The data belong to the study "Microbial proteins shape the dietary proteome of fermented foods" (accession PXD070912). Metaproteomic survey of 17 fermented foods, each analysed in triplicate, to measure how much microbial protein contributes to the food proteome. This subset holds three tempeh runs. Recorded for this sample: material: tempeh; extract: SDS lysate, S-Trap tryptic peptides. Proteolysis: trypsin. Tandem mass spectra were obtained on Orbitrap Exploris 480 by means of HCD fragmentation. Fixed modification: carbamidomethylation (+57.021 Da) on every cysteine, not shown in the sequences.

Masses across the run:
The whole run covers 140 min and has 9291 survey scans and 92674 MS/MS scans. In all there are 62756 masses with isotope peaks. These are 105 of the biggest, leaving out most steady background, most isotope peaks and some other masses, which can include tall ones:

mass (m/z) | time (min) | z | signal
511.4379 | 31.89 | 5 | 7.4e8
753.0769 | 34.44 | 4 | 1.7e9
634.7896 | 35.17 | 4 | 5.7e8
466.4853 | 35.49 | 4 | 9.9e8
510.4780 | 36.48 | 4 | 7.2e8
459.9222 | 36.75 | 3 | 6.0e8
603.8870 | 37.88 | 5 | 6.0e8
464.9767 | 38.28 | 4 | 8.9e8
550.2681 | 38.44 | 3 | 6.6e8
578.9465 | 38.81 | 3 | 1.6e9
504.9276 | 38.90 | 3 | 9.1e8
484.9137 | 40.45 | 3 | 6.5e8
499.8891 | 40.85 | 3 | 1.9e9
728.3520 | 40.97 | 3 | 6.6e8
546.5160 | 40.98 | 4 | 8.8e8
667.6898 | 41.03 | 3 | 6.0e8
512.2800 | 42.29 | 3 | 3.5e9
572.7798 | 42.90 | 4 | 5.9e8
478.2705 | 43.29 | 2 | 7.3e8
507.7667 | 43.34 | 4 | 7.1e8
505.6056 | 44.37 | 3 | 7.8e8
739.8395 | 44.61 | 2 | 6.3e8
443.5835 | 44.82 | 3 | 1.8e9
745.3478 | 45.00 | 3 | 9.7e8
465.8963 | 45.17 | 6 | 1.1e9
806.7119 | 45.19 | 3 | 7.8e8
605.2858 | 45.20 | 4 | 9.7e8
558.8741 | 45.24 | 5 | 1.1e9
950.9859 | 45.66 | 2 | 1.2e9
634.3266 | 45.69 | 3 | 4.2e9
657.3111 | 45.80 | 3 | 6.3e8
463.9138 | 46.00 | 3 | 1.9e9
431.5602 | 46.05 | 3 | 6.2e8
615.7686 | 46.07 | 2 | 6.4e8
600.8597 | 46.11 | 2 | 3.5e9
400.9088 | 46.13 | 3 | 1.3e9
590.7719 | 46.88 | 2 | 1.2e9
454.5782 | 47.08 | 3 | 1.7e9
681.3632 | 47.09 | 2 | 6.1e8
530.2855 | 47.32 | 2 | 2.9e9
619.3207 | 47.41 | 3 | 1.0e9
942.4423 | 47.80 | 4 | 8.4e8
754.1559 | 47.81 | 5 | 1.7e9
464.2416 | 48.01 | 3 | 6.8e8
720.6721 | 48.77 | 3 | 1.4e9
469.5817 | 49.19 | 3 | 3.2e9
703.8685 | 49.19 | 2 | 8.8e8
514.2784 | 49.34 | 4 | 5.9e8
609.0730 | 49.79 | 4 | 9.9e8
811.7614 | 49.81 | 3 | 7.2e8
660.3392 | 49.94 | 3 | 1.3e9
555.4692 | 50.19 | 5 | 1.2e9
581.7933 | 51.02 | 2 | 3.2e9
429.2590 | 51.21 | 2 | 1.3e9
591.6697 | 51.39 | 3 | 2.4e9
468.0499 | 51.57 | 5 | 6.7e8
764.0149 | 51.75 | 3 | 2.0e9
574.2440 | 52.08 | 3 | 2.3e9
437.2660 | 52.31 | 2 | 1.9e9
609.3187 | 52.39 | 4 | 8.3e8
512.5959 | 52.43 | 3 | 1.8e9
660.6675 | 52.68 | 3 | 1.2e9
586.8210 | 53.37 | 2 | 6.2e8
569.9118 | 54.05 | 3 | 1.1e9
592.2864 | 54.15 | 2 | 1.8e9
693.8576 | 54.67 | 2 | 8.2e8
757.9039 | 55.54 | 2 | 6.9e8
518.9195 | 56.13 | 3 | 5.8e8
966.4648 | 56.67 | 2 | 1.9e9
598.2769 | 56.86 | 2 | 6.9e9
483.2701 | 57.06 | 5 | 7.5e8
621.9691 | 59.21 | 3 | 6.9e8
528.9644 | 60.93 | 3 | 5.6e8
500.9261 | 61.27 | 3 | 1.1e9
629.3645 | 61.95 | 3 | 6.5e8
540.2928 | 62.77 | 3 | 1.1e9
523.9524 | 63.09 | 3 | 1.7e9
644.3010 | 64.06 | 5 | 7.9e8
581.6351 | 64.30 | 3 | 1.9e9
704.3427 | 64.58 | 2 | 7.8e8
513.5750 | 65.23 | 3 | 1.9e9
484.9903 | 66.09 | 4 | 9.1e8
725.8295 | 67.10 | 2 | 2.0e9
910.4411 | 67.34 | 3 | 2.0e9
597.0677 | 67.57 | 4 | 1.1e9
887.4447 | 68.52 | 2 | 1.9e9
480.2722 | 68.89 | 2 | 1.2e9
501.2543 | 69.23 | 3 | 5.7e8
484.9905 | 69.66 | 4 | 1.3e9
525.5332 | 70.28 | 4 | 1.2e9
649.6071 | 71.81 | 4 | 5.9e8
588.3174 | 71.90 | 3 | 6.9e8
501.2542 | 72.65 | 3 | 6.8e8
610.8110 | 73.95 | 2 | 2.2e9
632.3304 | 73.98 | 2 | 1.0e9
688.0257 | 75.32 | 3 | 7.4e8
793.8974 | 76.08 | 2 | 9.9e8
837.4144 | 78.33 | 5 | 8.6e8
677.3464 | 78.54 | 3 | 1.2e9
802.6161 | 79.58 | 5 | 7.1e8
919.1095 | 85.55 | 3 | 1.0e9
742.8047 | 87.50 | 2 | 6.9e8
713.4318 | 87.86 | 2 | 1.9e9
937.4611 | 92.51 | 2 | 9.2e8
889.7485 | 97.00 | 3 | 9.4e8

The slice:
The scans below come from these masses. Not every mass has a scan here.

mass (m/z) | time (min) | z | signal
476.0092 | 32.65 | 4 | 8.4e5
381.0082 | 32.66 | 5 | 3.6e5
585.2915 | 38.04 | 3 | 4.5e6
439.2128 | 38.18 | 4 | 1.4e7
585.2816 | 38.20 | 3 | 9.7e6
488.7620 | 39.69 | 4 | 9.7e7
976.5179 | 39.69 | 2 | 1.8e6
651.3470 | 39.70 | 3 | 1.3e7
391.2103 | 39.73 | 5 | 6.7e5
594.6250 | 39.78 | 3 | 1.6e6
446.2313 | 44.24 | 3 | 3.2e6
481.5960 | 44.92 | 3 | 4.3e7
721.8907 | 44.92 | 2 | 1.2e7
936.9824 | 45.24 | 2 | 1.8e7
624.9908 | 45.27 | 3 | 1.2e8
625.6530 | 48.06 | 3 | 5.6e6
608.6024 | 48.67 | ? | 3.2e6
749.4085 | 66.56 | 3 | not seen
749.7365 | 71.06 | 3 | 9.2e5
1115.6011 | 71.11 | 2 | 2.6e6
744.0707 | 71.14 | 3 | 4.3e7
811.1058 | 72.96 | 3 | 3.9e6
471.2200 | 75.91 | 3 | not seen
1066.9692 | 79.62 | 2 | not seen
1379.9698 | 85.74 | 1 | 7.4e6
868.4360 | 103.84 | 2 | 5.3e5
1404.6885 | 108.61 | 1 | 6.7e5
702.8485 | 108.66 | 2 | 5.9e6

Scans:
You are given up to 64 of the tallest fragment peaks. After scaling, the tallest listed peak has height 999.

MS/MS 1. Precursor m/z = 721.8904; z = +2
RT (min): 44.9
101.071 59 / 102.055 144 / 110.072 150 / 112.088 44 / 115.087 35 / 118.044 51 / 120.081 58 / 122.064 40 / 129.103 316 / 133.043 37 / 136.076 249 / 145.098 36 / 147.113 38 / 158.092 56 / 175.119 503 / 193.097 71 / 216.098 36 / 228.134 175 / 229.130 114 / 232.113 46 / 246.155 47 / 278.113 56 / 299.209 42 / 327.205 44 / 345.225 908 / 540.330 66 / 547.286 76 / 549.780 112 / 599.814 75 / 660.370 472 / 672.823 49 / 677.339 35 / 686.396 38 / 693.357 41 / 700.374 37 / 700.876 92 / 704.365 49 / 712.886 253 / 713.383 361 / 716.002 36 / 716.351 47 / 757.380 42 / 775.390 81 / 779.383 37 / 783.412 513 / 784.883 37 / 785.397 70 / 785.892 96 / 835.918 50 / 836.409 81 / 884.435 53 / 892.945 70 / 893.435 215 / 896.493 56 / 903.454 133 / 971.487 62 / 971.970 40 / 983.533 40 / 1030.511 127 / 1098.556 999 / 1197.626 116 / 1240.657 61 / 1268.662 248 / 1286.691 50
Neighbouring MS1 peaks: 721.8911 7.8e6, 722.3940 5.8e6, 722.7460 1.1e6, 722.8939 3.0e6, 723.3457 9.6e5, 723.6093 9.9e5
Proposed peptides:
1. AGVVGRQDISDVAR	high, 99%
Matched peaks: a2+ = 101.071, imm R-NH3 = 112.088, y1-NH3+ = 158.092, y1+ = 175.119, b3+ = 228.134, y2-NH3+ = 229.130, y2+ = 246.155, a4+ = 299.209, b4+ = 327.205, y3+ = 345.225, b6+ = 540.330, y5+ = 547.286, b11++ = 549.780, y11-NH3++ = 599.814, y6+ = 660.370, parent-H2O++ = 712.886, parent-NH3++ = 713.383, y7-H2O+ = 757.380, y7+ = 775.390, b8+ = 783.412, b9+ = 896.493, y8+ = 903.454, b10+ = 983.533, b11+ = 1098.556, b12+ = 1197.626, b13+ = 1268.662

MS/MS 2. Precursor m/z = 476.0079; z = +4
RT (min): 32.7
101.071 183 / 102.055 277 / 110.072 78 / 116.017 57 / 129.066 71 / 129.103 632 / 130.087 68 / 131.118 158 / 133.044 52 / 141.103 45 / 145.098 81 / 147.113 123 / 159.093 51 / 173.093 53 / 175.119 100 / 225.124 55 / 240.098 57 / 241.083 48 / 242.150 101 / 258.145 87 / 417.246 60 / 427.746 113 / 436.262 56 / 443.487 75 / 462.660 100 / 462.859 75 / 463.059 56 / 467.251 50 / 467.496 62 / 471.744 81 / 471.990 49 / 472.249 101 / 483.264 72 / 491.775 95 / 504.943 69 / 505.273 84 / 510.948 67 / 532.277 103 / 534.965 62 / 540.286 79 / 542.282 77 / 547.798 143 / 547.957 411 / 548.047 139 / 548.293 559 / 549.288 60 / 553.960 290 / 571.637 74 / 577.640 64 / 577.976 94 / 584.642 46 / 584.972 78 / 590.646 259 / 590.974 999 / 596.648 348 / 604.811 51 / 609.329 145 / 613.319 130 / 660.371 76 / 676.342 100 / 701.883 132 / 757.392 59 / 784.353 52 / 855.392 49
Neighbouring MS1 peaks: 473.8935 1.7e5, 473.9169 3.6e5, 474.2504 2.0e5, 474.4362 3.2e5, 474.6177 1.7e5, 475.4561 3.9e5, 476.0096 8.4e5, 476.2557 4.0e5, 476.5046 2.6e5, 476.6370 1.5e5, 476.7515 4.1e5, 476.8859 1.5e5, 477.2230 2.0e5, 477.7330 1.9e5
Proposed peptides:
1. LQEQGKTEQAKKDLER	high, 99%
Matched peaks: imm Q = 101.071, imm E = 102.055, y1+ = 175.119, b2-NH3+ = 225.124, b2+ = 242.150, y3+ = 417.246, y13+++ = 510.948, y4+ = 532.277, y14+++ = 553.960, y15+++ = 596.648, y10++ = 609.329, y5+ = 660.371, y12++ = 701.883

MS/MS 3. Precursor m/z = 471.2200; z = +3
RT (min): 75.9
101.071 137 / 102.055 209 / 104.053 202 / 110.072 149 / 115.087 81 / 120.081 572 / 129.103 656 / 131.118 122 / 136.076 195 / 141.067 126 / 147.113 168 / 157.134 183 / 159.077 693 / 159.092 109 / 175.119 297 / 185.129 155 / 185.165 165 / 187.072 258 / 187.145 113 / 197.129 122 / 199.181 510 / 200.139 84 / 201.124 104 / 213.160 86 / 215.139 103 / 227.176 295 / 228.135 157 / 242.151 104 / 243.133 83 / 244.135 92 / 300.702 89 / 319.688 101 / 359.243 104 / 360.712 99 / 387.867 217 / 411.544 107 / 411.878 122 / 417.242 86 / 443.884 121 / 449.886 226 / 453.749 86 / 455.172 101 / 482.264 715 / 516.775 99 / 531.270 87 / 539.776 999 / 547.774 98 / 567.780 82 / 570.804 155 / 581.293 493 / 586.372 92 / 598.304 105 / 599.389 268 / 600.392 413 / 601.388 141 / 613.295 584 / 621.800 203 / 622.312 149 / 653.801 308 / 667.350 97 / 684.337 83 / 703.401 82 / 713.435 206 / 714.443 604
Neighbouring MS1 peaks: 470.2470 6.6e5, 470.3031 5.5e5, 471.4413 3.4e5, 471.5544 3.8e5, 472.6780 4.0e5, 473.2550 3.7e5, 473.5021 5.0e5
Proposed peptides:
1. DAM(+15.99)DGWFRLER	high, 99%
Matched peaks: imm E = 102.055, imm M = 104.053, imm F = 120.081, a2+ = 159.077, imm W = 159.092, y1+ = 175.119, b2+ = 187.072, y5++ = 360.712, y3+ = 417.242, parent-CH4SO+++ = 449.886, y6++ = 453.749, y7++ = 482.264, y8++ = 539.776, y9-CH4SO++ = 581.293, y9++ = 613.295

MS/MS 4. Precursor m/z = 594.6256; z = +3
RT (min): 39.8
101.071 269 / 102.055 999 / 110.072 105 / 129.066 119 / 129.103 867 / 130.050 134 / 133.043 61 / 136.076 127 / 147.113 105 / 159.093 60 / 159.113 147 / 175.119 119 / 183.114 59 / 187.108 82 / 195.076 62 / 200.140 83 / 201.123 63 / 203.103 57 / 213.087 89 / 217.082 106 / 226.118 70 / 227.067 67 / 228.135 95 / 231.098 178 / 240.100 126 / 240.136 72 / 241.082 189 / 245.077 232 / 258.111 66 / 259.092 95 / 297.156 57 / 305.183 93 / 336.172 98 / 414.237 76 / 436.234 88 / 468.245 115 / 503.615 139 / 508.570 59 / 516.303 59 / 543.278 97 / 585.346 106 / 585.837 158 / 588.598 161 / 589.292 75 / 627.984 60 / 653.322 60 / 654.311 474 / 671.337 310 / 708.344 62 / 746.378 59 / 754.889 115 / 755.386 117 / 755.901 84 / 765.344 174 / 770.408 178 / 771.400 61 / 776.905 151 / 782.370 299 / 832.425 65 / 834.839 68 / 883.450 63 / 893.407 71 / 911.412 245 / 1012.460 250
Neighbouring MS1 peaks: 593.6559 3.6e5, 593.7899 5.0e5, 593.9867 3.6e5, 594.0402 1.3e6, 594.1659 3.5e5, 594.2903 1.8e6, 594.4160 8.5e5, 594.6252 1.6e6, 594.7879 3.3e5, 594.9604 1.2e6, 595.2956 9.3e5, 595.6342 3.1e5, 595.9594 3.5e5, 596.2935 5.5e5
Proposed peptides:
1. AKDVEQVTEQGEYSAK	high, 99%
Matched peaks: imm Q = 101.071, imm E = 102.055, y1-H2O+ = 129.103, imm Y = 136.076, y1+ = 147.113, b2-NH3+ = 183.114, b2+ = 200.140, y2-NH3+ = 201.123, b3-H2O+ = 297.156, y3+ = 305.183, b6++ = 336.172, b4+ = 414.237, b8++ = 436.234, y4+ = 468.245, b5+ = 543.278, b6-H2O+ = 653.322, y6+ = 654.311, b6+ = 671.337, y7-NH3+ = 765.344, b7+ = 770.408, y7+ = 782.370, y8-H2O+ = 893.407, y8+ = 911.412, y9+ = 1012.460

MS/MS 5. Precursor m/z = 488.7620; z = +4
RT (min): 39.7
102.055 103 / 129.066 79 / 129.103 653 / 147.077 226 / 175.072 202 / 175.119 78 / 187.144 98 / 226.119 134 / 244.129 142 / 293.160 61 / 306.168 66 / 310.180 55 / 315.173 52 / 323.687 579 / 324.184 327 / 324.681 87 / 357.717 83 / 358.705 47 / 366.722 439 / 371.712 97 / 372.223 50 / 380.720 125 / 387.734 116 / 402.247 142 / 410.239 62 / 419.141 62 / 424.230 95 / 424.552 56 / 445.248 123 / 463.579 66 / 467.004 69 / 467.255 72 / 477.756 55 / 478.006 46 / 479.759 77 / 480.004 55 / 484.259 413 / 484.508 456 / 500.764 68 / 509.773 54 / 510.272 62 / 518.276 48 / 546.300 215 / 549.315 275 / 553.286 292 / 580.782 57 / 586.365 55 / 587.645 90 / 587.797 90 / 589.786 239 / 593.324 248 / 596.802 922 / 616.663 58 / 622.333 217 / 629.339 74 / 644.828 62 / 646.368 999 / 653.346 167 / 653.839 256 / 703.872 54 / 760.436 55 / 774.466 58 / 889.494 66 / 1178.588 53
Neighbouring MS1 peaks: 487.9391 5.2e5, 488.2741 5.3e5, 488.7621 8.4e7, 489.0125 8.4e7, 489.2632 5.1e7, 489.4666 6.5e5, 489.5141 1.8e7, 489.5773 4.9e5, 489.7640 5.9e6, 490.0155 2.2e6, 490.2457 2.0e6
Proposed peptides:
1. SSSRKTISSEDKPFNLR	high, 99%
Matched peaks: imm E = 102.055, a2+ = 147.077, b2+ = 175.072, y1+ = 175.119, int(DK) = 244.129, b6-H2O++ = 315.173, y5++ = 323.687, b7-H2O++ = 371.712, b7++ = 380.720, y6++ = 387.734, y3+ = 402.247, int(SSED) = 419.141, b8++ = 424.230, y7++ = 445.248, y16++++ = 467.004, y16++++ M+1 = 467.255, parent-H2O++++ = 484.259, parent-NH3++++ = 484.508, y8-H2O++ = 500.764, y8++ = 509.773, y8++ M+1 = 510.272, b5+ = 546.300, y4+ = 549.315, y9++ = 553.286, b11-H2O++ = 580.782, y10-H2O++ = 587.797, b11++ = 589.786, y15+++ = 593.324, y10++ = 596.802, y16+++ = 622.333, b6-H2O+ = 629.339, b12-H2O++ = 644.828, y5+ = 646.368, y11++ = 653.346, b12++ = 653.839, y12++ = 703.872, b7+ = 760.436, y6+ = 774.466, y7+ = 889.494

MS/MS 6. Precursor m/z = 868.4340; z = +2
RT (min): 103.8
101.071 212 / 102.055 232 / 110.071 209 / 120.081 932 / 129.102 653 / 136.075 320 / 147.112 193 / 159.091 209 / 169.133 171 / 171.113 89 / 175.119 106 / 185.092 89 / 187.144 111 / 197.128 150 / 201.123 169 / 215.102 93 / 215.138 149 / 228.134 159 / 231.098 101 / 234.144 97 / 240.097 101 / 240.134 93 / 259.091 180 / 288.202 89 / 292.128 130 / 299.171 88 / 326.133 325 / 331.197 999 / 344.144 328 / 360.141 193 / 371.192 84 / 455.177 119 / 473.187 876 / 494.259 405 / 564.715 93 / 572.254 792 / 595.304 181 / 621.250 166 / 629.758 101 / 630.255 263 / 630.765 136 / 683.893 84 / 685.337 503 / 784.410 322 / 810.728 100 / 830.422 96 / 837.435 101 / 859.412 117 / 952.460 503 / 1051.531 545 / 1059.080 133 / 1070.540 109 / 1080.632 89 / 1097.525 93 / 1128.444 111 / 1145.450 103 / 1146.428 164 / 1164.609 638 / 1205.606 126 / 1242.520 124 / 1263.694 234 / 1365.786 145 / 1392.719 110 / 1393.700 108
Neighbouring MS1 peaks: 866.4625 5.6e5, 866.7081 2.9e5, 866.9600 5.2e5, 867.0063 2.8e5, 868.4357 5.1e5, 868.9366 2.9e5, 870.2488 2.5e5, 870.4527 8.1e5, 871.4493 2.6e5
Proposed peptides:
1. (+42.01)-ATEEVLVDEITYPSK	high, 99%
Matched peaks: imm E = 102.055, y1-H2O+ = 129.102, imm Y = 136.075, y1+ = 147.112, int(PS) = 185.092, int(IT-CO) = 187.144, int(IT-H2O) = 197.128, b2+ = 215.102, int(IT) = 215.138, int(TE) = 231.098, y2+ = 234.144, int(EE) = 259.091, b3-H2O+ = 326.133, y3+ = 331.197, b3+ = 344.144, int(TEE) = 360.141, b4-H2O+ = 455.177, b4+ = 473.187, y4+ = 494.259, b5+ = 572.254, y5+ = 595.304, b6+ = 685.337, b7+ = 784.410, y7+ = 837.435, y8+ = 952.460, y9+ = 1051.531, y10+ = 1164.609, y11+ = 1263.694, y12+ = 1392.719

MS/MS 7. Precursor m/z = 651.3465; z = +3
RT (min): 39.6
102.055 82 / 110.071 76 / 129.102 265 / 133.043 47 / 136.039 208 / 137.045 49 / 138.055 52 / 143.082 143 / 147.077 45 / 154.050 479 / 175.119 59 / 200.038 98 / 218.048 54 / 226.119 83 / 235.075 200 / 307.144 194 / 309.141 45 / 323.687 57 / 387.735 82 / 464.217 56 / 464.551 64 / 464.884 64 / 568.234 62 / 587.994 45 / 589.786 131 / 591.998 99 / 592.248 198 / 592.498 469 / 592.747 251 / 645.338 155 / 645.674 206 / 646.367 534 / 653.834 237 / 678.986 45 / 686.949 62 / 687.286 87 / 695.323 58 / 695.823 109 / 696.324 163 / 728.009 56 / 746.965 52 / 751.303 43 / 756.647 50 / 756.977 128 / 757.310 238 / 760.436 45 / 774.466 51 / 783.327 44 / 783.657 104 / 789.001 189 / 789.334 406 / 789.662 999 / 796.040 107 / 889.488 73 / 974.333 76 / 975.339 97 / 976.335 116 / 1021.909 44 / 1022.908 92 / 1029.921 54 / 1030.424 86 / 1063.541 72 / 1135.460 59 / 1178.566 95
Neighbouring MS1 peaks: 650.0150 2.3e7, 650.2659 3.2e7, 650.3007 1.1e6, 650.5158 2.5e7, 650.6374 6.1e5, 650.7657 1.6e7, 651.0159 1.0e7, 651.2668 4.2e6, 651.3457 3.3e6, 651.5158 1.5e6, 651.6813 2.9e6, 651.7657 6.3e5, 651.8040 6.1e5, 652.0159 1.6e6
Same neutral mass as scan 5, in a different charge state and at about the same time. Recurring here: that scan's b11++, b12++, y1+, y5+, y5++, y6+, y6++ and y7+.
Proposed peptides:
1. SSSRKTISSEDKPFNLR	fairly high, 90%
Matched peaks: imm E = 102.055, a2+ = 147.077, y1+ = 175.119, y5++ = 323.687, y6++ = 387.735, b11++ = 589.786, parent-H2O+++ = 645.338, parent-NH3+++ = 645.674, y5+ = 646.367, b12++ = 653.834, b7+ = 760.436, y6+ = 774.466, y7+ = 889.488, b10+ = 1063.541, b11+ = 1178.566

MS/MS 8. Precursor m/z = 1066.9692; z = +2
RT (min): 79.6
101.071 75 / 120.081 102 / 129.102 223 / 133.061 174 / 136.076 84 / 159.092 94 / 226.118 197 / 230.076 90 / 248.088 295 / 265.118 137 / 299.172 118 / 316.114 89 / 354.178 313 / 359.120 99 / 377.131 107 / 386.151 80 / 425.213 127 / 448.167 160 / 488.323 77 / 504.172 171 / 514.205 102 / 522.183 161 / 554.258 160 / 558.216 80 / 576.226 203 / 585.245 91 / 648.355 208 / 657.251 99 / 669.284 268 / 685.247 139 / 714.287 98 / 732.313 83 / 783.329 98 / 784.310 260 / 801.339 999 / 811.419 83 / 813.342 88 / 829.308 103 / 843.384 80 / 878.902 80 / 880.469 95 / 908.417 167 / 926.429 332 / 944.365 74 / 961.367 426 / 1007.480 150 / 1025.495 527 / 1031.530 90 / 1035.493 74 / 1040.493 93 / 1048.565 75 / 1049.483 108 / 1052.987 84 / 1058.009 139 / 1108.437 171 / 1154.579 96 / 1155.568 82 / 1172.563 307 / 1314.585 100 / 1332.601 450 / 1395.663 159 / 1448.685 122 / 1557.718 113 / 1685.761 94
Proposed peptides:
1. EYNDYKLVFCPQQAEDN	high, 99%
Matched peaks: imm Q = 101.071, imm F = 120.081, y1+ = 133.061, imm Y = 136.076, int(PQ) = 226.118, y2-H2O+ = 230.076, y2+ = 248.088, a2+ = 265.118, int(AED) = 316.114, int(PQQ) = 354.178, y3-H2O+ = 359.120, y3+ = 377.131, int(CPQ) = 386.151, int(PQQA) = 425.213, y4+ = 448.167, int(KLVF) = 488.323, b4-H2O+ = 504.172, int(CPQQ) = 514.205, b4+ = 522.183, int(PQQAE) = 554.258, y5-H2O+ = 558.216, y5+ = 576.226, a5+ = 657.251, int(PQQAED) = 669.284, b5+ = 685.247, y7-H2O+ = 783.329, y7-NH3+ = 784.310, y7+ = 801.339, b6+ = 813.342, b13++ = 843.384, b14++ = 878.902, b7-H2O+ = 908.417, b7+ = 926.429, y8+ = 961.367, b8-H2O+ = 1007.480, b8+ = 1025.495, y9+ = 1108.437, b9+ = 1172.563, b10-H2O+ = 1314.585, b10+ = 1332.601, y12+ = 1448.685, b12+ = 1557.718, b13+ = 1685.761

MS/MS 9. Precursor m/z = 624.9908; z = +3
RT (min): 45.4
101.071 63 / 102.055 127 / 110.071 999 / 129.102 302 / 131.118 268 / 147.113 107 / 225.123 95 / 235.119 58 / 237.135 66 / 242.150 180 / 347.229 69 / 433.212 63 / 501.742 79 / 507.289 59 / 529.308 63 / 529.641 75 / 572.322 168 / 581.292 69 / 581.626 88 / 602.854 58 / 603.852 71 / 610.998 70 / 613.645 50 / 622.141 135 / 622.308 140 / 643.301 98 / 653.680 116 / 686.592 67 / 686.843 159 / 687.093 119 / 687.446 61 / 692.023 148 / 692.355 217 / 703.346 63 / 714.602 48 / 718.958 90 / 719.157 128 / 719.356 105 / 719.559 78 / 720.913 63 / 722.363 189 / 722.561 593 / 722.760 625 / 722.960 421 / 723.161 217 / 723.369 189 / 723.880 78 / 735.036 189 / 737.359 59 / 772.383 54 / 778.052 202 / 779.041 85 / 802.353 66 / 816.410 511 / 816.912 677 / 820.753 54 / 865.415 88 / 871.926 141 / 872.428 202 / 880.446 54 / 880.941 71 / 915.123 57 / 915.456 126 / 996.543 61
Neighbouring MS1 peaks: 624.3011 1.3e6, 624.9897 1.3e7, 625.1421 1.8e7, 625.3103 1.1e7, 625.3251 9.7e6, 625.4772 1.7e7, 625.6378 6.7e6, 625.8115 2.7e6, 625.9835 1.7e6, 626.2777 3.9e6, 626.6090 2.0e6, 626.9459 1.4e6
Proposed peptides:
1. LQGENEEEEKGAIVTVK	fairly high, 90%
Matched peaks: imm Q = 101.071, imm E = 102.055, y1-H2O+ = 129.102, y1+ = 147.113, b2-NH3+ = 225.123, b2+ = 242.150, y3+ = 347.229, y7+ = 687.446, y15++ = 816.410, y15++ M+1 = 816.912, y16-NH3++ = 871.926, y16-NH3++ M+1 = 872.428, y16++ = 880.446, y16++ M+1 = 880.941

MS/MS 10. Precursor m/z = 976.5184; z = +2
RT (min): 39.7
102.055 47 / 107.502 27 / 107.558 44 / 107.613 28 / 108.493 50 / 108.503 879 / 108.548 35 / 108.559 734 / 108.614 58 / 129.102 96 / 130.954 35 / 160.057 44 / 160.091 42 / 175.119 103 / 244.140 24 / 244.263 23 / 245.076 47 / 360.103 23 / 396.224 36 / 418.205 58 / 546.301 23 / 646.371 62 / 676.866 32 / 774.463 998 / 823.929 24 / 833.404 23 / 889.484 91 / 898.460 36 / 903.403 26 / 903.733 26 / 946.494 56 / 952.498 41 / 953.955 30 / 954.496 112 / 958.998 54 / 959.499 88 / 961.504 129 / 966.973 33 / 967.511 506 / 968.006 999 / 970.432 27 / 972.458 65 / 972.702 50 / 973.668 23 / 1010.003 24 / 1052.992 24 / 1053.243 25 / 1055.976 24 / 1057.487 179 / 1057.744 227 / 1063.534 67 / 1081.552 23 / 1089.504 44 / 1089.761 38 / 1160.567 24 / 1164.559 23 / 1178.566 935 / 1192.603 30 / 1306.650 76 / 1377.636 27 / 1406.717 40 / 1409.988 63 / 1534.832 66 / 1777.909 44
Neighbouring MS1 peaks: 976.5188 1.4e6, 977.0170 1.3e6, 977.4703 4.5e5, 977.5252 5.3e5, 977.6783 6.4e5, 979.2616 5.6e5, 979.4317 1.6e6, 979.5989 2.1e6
Same neutral mass as scan 5, at another charge and at about the same time. The peaks in common include that scan's b5+, y1+, y5+, y6+ and y7+.
Proposed peptides:
1. SSSRKTISSEDKPFNLR	fairly high, 90%
Matched peaks: imm E = 102.055, y1+ = 175.119, int(SR) = 244.140, int(ED) = 245.076, b4+ = 418.205, b5+ = 546.301, y5+ = 646.371, y6+ = 774.463, y7+ = 889.484, parent-H2O++ = 967.511, parent-NH3++ = 968.006, b10+ = 1063.534, b11-H2O+ = 1160.567, b11+ = 1178.566, y10+ = 1192.603, b12+ = 1306.650, y12+ = 1406.717, y13+ = 1534.832, b16+ = 1777.909

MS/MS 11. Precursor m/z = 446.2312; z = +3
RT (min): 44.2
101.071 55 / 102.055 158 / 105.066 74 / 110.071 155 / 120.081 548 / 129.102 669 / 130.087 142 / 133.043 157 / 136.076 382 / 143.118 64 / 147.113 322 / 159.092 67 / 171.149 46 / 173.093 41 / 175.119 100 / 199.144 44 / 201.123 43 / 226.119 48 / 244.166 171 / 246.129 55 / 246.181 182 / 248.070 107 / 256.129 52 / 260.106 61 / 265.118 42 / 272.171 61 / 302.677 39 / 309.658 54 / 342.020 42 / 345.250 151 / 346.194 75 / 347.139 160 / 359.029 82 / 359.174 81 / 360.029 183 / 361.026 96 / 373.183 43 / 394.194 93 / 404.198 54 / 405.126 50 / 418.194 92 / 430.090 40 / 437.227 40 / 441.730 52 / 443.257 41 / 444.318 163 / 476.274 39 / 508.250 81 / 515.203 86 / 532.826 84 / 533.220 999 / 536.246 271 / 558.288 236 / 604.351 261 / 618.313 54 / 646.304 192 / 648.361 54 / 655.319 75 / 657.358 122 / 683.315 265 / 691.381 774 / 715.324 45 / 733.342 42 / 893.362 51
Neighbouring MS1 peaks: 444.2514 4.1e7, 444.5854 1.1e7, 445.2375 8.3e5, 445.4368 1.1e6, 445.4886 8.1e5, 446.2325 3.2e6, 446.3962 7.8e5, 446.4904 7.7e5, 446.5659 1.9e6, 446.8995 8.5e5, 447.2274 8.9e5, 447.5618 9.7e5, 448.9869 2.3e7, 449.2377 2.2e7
Proposed peptides:
1. KSSDDISCVVVK	high, 99%
Matched peaks: y1-H2O+ = 129.102, y1-NH3+ = 130.087, imm C(cam) = 133.043, y1+ = 147.113, y2+ = 246.181, y5++ = 302.677, y3+ = 345.250, y6++ = 346.194, int(SCV) = 347.139, int(CVV) = 359.174, int(SSDD) = 405.126, b4+ = 418.194, y4+ = 444.318, b5+ = 533.220, y5+ = 604.351, a6+ = 618.313, b6+ = 646.304, y6+ = 691.381, b7-H2O+ = 715.324, b7+ = 733.342, b8+ = 893.362

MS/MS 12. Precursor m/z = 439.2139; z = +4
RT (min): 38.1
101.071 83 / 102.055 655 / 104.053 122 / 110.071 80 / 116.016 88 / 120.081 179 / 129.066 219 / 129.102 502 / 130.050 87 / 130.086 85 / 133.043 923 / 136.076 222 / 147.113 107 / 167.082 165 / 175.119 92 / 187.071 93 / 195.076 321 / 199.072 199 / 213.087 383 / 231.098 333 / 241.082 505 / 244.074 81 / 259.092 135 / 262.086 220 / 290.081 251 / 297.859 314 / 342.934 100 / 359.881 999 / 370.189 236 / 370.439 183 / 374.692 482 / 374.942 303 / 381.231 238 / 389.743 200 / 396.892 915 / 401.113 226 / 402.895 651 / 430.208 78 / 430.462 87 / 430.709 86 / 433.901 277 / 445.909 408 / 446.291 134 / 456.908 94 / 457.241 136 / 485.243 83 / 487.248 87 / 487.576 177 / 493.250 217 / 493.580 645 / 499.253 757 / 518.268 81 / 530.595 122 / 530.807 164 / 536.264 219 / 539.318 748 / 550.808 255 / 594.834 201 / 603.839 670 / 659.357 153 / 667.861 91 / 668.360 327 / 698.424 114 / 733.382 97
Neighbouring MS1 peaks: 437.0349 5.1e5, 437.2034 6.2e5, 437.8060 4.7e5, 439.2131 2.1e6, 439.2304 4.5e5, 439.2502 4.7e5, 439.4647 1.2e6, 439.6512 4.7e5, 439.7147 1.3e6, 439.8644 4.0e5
Proposed peptides:
1. EECEEGEIPRPRPR	fairly high, 90%
Matched peaks: a1+ = 102.055, imm C(cam) = 133.043, y1+ = 175.119, int(EG) = 187.071, a2+ = 231.098, b2-H2O+ = 241.082, b2+ = 259.092, int(EC-CO) = 262.086, int(EC) = 290.081, y7+++ = 297.859, y9+++ = 359.881, y12++++ = 374.692, y12++++ M+1 = 374.942, y6-NH3++ = 381.231, y6++ = 389.743, b3-H2O+ = 401.113, y10+++ = 402.895, y11+++ = 445.909, y12+++ = 499.253, y9-NH3++ = 530.807, y9++ = 539.318, y10-H2O++ = 594.834, y10++ = 603.839, y11-H2O++ = 659.357, y11++ = 668.360

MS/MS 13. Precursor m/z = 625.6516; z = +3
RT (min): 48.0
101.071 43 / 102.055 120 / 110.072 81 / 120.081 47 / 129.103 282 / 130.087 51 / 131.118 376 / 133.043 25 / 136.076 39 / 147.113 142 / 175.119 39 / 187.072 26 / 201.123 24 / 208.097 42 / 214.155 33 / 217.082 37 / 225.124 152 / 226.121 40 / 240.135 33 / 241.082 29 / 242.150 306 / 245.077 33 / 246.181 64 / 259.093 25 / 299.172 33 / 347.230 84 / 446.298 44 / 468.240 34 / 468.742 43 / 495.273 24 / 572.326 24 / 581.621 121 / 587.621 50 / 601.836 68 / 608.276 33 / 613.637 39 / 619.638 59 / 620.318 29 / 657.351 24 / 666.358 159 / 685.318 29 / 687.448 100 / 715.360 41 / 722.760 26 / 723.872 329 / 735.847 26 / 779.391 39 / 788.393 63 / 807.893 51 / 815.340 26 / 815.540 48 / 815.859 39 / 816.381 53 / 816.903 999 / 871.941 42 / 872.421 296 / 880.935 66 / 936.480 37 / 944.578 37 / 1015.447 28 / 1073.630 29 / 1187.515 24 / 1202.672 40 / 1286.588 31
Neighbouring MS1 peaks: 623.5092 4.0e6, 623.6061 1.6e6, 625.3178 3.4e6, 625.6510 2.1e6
Proposed peptides:
1. LQGEN(+0.98)EEEEKGAIVTVK as its M+1 isotope	fairly high, 90%
Matched peaks: imm Q = 101.071, imm E = 102.055, y1-H2O+ = 129.103, y1-NH3+ = 130.087, y1+ = 147.113, int(GE) = 187.072, int(VT) = 201.123, a2+ = 214.155, int(EN(+0.98)-CO) = 217.082, b2-NH3+ = 225.124, int(EE-H2O) = 241.082, b2+ = 242.150, int(EN(+0.98)) = 245.077, y2+ = 246.181, int(EE) = 259.093, b3+ = 299.172, y3+ = 347.230, y4+ = 446.298, y16+++ = 587.621, y11++ = 601.836, parent-NH3+++ = 619.638, y12-H2O++ = 657.351, y12++ = 666.358, y7+ = 687.448, y13-NH3++ = 715.360, y13++ = 723.872, y14-H2O++ = 779.391, y14++ = 788.393, y15-H2O++ = 807.893, y8+ = 815.540, y15++ = 816.903, y16-NH3++ = 872.421, y16++ = 880.935, y9+ = 944.578, y10+ = 1073.630, b10+ = 1187.515, y11+ = 1202.672

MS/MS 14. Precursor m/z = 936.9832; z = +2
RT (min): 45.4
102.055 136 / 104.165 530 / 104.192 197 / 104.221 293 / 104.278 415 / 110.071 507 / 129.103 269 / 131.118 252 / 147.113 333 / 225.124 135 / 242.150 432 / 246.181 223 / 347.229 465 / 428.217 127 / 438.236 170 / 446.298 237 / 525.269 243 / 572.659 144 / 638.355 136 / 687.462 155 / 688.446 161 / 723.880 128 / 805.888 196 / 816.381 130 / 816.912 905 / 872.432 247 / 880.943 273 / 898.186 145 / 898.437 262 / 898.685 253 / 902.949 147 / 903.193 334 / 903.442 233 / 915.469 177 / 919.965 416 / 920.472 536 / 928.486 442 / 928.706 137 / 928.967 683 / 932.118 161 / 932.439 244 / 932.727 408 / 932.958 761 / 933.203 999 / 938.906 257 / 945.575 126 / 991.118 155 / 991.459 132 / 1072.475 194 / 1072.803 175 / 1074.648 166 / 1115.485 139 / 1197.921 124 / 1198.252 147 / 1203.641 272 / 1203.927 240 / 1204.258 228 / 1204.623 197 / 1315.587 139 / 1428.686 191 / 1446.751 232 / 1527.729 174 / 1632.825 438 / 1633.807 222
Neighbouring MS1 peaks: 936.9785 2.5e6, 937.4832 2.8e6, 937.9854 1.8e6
The same neutral mass as scan 9, at another charge and at about the same time. Shared peaks include that scan's b2+, y1+ and y3+.
Proposed peptides:
1. LQGENEEEEKGAIVTVK	fairly high, 90%
Matched peaks: imm E = 102.055, y1-H2O+ = 129.103, y1+ = 147.113, b2-NH3+ = 225.124, b2+ = 242.150, y2+ = 246.181, y3+ = 347.229, b4+ = 428.217, y4+ = 446.298, b15-NH3++ = 805.888

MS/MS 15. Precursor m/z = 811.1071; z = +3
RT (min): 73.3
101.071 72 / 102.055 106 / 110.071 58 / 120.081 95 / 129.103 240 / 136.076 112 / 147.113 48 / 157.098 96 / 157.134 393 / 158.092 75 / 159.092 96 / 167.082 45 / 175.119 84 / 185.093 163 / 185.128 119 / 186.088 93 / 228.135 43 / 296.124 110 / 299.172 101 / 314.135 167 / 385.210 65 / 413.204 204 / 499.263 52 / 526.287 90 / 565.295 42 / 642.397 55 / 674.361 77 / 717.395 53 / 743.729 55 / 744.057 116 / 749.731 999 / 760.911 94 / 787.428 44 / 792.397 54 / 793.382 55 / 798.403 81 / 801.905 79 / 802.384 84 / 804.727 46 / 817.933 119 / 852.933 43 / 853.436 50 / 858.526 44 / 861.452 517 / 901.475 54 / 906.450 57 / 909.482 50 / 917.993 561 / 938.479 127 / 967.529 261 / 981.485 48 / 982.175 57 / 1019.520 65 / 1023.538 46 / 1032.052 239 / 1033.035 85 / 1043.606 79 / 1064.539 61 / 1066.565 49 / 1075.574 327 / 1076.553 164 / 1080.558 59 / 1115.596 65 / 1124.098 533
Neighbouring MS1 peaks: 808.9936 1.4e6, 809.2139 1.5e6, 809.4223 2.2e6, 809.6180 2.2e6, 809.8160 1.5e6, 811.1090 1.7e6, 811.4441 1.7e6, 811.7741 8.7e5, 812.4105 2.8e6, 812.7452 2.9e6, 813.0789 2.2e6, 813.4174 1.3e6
Proposed peptides:
1. AIPSEVLSNSYNLGQSQVRQLK	high, 99%
Matched peaks: imm Q = 101.071, imm E = 102.055, y1-H2O+ = 129.103, imm Y = 136.076, y1+ = 147.113, int(PS-CO) = 157.098, a2+ = 157.134, int(GQ-CO) = 158.092, int(PS-H2O) = 167.082, int(PS) = 185.093, b2+ = 185.128, int(GQ) = 186.088, int(NL) = 228.135, int(PSE-H2O) = 296.124, int(LGQ) = 299.172, int(PSE) = 314.135, int(PSEV) = 413.204, int(PSEVL) = 526.287, y12++ = 717.395, y20+++ = 749.731, y13++ = 760.911, y21+++ = 787.428, y14++ = 817.933, y15-NH3++ = 852.933, y15-NH3++ M+1 = 853.436, y7+ = 858.526, y15++ = 861.452, y16-NH3++ = 909.482, y16++ = 917.993, y17++ = 967.529, b10-NH3+ = 981.485, y18-NH3++ = 1023.538, y18++ = 1032.052, y9+ = 1043.606, y19-H2O++ = 1066.565, y19++ = 1075.574, y20-NH3++ = 1115.596, y20++ = 1124.098

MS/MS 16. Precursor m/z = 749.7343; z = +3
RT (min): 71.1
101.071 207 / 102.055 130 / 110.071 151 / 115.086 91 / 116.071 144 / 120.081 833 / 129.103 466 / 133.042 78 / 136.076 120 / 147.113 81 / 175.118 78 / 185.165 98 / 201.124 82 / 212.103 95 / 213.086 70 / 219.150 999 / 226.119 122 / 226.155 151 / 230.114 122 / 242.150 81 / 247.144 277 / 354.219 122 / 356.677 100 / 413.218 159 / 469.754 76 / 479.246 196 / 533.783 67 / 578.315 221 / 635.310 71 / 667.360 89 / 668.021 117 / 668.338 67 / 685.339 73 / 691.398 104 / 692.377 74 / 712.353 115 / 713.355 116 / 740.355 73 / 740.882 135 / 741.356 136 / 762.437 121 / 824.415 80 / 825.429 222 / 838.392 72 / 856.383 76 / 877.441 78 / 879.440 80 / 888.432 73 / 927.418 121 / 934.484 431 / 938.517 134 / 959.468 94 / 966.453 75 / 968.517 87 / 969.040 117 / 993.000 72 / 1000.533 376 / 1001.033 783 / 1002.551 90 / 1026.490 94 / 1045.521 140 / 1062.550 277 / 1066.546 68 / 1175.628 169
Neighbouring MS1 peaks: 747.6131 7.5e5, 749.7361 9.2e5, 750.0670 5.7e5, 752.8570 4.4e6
Proposed peptides:
1. FVPKQPN(+0.98)M(+15.99)ILQGDAIVTSSGK	medium, 75%
2. FVPKQPNM(+15.99)ILQGDAIVTSSGK as its M+1 isotope	very low, 15%
Matched peaks (first sequence): imm Q = 101.071, imm F = 120.081, y1-H2O+ = 129.103, y1+ = 147.113, int(VT) = 201.124, int(PN(+0.98)) = 213.086, a2+ = 219.150, int(QP) = 226.119, int(PK) = 226.155, int(LQ) = 242.150, b2+ = 247.144, y5+ = 479.246, y6+ = 578.315, y7+ = 691.398, y8+ = 762.437, y16++ = 824.415, y17-H2O++ = 879.440, y10+ = 934.484, b8+ = 959.468, y11-NH3+ = 1045.521, y11+ = 1062.550, y12+ = 1175.628

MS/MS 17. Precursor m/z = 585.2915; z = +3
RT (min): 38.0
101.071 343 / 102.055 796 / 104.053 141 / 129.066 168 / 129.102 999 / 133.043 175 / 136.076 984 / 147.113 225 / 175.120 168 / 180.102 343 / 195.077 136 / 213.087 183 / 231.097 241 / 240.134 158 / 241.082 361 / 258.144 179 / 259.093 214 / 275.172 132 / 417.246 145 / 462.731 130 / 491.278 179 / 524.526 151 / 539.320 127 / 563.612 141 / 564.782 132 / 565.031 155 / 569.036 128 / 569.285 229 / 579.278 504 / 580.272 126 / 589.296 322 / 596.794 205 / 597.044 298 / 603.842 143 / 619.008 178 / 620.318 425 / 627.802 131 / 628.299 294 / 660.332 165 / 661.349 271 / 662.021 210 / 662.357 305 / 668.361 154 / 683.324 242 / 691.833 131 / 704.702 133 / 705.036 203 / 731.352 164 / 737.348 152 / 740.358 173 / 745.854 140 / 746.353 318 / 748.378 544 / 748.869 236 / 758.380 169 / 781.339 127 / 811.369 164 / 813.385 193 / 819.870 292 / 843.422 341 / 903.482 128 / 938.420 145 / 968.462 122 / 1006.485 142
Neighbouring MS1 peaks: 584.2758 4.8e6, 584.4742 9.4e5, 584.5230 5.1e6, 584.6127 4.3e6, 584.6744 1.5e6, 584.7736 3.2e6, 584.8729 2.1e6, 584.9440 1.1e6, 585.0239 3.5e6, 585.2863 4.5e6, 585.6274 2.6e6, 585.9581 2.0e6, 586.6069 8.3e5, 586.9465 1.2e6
Proposed peptides:
1. KEQLGTEGYQEMGRK	high, 99%
Matched peaks: imm Q = 101.071, imm E = 102.055, imm M = 104.053, y1-H2O+ = 129.102, imm Y = 136.076, y1+ = 147.113, b2-H2O+ = 240.134, b2+ = 258.144, y4+ = 491.278, y5+ = 620.318, y6-NH3+ = 731.352, y13-NH3++ = 740.358, y6+ = 748.378, y13++ = 748.869, y14++ = 813.385, b8+ = 843.422, y8+ = 968.462, b9+ = 1006.485

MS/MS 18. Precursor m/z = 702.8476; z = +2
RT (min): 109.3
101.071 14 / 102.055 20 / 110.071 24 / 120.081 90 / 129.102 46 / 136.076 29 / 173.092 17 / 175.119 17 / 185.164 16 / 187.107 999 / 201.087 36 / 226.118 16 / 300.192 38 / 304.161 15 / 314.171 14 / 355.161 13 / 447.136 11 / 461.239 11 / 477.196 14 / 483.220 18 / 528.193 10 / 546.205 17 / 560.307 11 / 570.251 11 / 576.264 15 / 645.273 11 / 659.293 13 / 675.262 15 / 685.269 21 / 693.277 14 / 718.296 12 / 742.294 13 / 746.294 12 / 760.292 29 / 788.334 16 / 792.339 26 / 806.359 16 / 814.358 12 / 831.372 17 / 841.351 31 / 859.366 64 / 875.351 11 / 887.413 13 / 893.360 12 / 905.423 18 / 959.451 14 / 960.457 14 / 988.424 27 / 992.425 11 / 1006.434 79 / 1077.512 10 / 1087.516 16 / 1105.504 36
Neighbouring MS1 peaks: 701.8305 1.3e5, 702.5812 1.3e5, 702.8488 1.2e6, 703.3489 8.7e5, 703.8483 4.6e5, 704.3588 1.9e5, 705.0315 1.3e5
Proposed peptides:
1. AELSEDDVFVIPA	high, 99%
Matched peaks: imm E = 102.055, imm F = 120.081, a2+ = 173.092, y2+ = 187.107, b2+ = 201.087, y3+ = 300.192, b3+ = 314.171, int(SEDD) = 447.136, int(DVFV) = 461.239, int(DDVF) = 477.196, b6+ = 645.273, b7-H2O+ = 742.294, b7+ = 760.292, a8+ = 831.372, b8-H2O+ = 841.351, b8+ = 859.366, b9-H2O+ = 988.424, b9+ = 1006.434, a10+ = 1077.512, b10+ = 1105.504

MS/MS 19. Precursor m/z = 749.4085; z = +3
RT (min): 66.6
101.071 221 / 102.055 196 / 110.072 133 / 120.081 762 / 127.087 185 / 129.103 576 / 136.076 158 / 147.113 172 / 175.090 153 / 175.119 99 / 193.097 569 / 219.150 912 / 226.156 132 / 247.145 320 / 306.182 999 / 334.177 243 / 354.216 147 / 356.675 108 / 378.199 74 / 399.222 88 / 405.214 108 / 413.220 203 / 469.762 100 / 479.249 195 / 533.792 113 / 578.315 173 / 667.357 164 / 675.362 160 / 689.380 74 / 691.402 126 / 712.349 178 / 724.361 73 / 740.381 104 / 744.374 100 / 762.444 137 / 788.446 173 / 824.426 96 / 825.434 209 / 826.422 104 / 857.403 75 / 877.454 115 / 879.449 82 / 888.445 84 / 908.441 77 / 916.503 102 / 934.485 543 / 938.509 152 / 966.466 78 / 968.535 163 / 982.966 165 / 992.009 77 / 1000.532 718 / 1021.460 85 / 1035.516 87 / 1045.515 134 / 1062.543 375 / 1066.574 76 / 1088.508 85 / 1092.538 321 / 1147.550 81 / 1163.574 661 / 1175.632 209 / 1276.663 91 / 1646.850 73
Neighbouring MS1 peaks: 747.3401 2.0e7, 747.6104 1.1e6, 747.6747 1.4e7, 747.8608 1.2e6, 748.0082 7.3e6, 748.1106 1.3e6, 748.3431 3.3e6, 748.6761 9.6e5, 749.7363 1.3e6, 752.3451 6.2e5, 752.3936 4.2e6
Proposed peptides:
1. FVPKQPNM(+15.99)ILQGDAIVTSSGK	fairly high, 90%
Matched peaks: imm Q = 101.071, imm F = 120.081, y1-H2O+ = 129.103, y1+ = 147.113, a2+ = 219.150, b2+ = 247.145, int(PKQ) = 354.216, y4+ = 378.199, int(DAIV) = 399.222, y5+ = 479.249, y6+ = 578.315, y19+++ = 667.357, y7+ = 691.402, int(PKQPNM(+15.99)) = 712.349, y8+ = 762.444, b15-NH3++ = 826.422, y17-NH3++ = 879.449, y10+ = 934.485, y19-CH4SO++ = 968.535, y19-NH3++ = 992.009, y19++ = 1000.532, y11-NH3+ = 1045.515, y11+ = 1062.543, y12+ = 1175.632, y16+ = 1646.850

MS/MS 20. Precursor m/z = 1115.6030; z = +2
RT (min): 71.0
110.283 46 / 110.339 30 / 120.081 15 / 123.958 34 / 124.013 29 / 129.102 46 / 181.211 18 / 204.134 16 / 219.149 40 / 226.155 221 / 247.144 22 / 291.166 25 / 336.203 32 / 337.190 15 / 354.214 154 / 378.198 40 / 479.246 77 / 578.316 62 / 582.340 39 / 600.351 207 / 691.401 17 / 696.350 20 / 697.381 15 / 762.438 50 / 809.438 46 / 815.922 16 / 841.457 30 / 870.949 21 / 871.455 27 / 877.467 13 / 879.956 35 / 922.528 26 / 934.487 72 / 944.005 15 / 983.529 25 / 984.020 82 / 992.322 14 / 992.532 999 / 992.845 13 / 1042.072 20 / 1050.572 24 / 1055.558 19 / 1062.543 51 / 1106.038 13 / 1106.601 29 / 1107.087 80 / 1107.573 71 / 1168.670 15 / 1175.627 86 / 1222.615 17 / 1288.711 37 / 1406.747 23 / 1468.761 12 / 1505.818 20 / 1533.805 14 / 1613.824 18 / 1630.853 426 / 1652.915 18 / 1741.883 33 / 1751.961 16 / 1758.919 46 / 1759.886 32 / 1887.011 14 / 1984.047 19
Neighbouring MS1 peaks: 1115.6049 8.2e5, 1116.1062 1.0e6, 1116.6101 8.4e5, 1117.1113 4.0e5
Relative to scan 19, the neutral mass is about 16.01 Da lighter. The peaks in common include that scan's y4+, y5+, y6+, y7+, y8+, y10+, y11+ and y12+. Shifted by that mass, divided by the ion's charge: that scan's y16+ to 1630.853, y19++ to 992.532.
Proposed peptides:
1. FVPKQPNMILQGDAIVTSSGK	high, 99%
Matched peaks: imm F = 120.081, y1-H2O+ = 129.102, y2+ = 204.134, a2+ = 219.149, int(PK) = 226.155, b2+ = 247.144, y3+ = 291.166, int(PKQ) = 354.214, y4+ = 378.198, y5+ = 479.246, y6+ = 578.316, b5-H2O+ = 582.340, b5+ = 600.351, y7+ = 691.401, int(PKQPNM) = 696.350, y8+ = 762.438, y16++ = 815.922, y17-H2O++ = 870.949, y17-NH3++ = 871.455, y9+ = 877.467, y17++ = 879.956, y10+ = 934.487, y18++ = 944.005, y19-H2O++ = 983.529, y19-NH3++ = 984.020, y19++ = 992.532, y20++ = 1042.072, y11+ = 1062.543, parent-H2O++ = 1106.601, parent-NH3++ = 1107.087, b10+ = 1168.670, y12+ = 1175.627, y13+ = 1288.711, b13+ = 1468.761, y15+ = 1533.805, y16-NH3+ = 1613.824, y16+ = 1630.853, y17-NH3+ = 1741.883, b16+ = 1751.961, y17+ = 1758.919, y18+ = 1887.011, y19+ = 1984.047

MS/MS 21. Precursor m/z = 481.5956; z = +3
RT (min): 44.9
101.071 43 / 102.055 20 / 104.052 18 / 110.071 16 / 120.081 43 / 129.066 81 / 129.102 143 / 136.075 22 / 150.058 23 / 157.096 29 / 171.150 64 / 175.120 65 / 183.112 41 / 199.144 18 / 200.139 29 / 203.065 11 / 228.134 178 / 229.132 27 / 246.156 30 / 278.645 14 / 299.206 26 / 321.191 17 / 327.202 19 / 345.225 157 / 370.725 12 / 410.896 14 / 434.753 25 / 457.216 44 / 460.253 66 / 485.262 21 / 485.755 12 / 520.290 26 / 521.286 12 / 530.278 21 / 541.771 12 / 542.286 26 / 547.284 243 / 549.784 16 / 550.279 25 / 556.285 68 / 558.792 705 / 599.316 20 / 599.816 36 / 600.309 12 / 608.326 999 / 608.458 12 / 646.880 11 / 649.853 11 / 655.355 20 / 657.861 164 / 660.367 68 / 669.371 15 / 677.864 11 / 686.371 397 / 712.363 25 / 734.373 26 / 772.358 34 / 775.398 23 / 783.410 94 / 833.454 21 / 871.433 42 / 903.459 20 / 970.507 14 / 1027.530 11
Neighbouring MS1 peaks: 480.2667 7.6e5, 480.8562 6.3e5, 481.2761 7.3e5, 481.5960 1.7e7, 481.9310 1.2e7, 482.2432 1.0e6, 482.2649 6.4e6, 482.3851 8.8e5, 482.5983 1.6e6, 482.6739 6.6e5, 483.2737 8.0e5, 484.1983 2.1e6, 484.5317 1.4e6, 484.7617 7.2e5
The same neutral mass as scan 1, in a different charge state and at about the same time. Shared peaks include that scan's b11++, y1+, y2+, y3+, y5+, y6+, y7+ and y8+.
Proposed peptides:
1. AGVVGRQDISDVAR	high, 99%
Matched peaks: a2+ = 101.071, b2+ = 129.066, int(GV-CO) = 129.102, int(GV) = 157.096, int(VV-CO) = 171.150, y1+ = 175.120, int(VV) = 199.144, a3+ = 200.139, int(SD) = 203.065, b3+ = 228.134, y2-NH3+ = 229.132, y2+ = 246.156, a4+ = 299.206, b4+ = 327.202, y3+ = 345.225, int(GRQD) = 457.216, y4+ = 460.253, y9++ = 530.278, y5+ = 547.284, b11++ = 549.784, y10-NH3++ = 550.279, y10++ = 558.792, b12++ = 599.316, y11-NH3++ = 599.816, y11++ = 608.326, y12++ = 657.861, y6+ = 660.367, y13-NH3++ = 677.864, y13++ = 686.371, y7+ = 775.398, b8+ = 783.410, y8+ = 903.459

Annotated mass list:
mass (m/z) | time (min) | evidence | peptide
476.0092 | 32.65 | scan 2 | LQEQGKTEQAKKDLER
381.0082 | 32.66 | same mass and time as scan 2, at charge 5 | LQEQGKTEQAKKDLER
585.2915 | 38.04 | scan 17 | KEQLGTEGYQEMGRK
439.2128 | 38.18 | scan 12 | EECEEGEIPRPRPR
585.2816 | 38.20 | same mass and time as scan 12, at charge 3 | EECEEGEIPRPRPR
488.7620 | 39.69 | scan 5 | SSSRKTISSEDKPFNLR
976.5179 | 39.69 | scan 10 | SSSRKTISSEDKPFNLR
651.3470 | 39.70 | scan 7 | SSSRKTISSEDKPFNLR
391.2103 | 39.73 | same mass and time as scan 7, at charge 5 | SSSRKTISSEDKPFNLR
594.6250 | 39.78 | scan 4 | AKDVEQVTEQGEYSAK
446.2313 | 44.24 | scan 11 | KSSDDISCVVVK
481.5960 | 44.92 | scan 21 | AGVVGRQDISDVAR
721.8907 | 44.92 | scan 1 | AGVVGRQDISDVAR
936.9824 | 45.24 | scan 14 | LQGENEEEEKGAIVTVK
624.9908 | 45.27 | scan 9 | LQGENEEEEKGAIVTVK
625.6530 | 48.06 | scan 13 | LQGEN(+0.98)EEEEKGAIVTVK as its M+1 isotope
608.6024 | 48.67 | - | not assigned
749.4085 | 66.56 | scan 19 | FVPKQPNM(+15.99)ILQGDAIVTSSGK
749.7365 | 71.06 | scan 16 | FVPKQPN(+0.98)M(+15.99)ILQGDAIVTSSGK (uncertain)
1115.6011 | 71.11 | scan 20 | FVPKQPNMILQGDAIVTSSGK
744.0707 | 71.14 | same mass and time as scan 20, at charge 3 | FVPKQPNMILQGDAIVTSSGK
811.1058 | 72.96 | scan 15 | AIPSEVLSNSYNLGQSQVRQLK
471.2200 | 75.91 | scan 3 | DAM(+15.99)DGWFRLER
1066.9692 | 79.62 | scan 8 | EYNDYKLVFCPQQAEDN
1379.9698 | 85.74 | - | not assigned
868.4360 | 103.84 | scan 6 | (+42.01)-ATEEVLVDEITYPSK
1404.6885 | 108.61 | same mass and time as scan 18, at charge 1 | AELSEDDVFVIPA
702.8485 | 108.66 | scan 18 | AELSEDDVFVIPA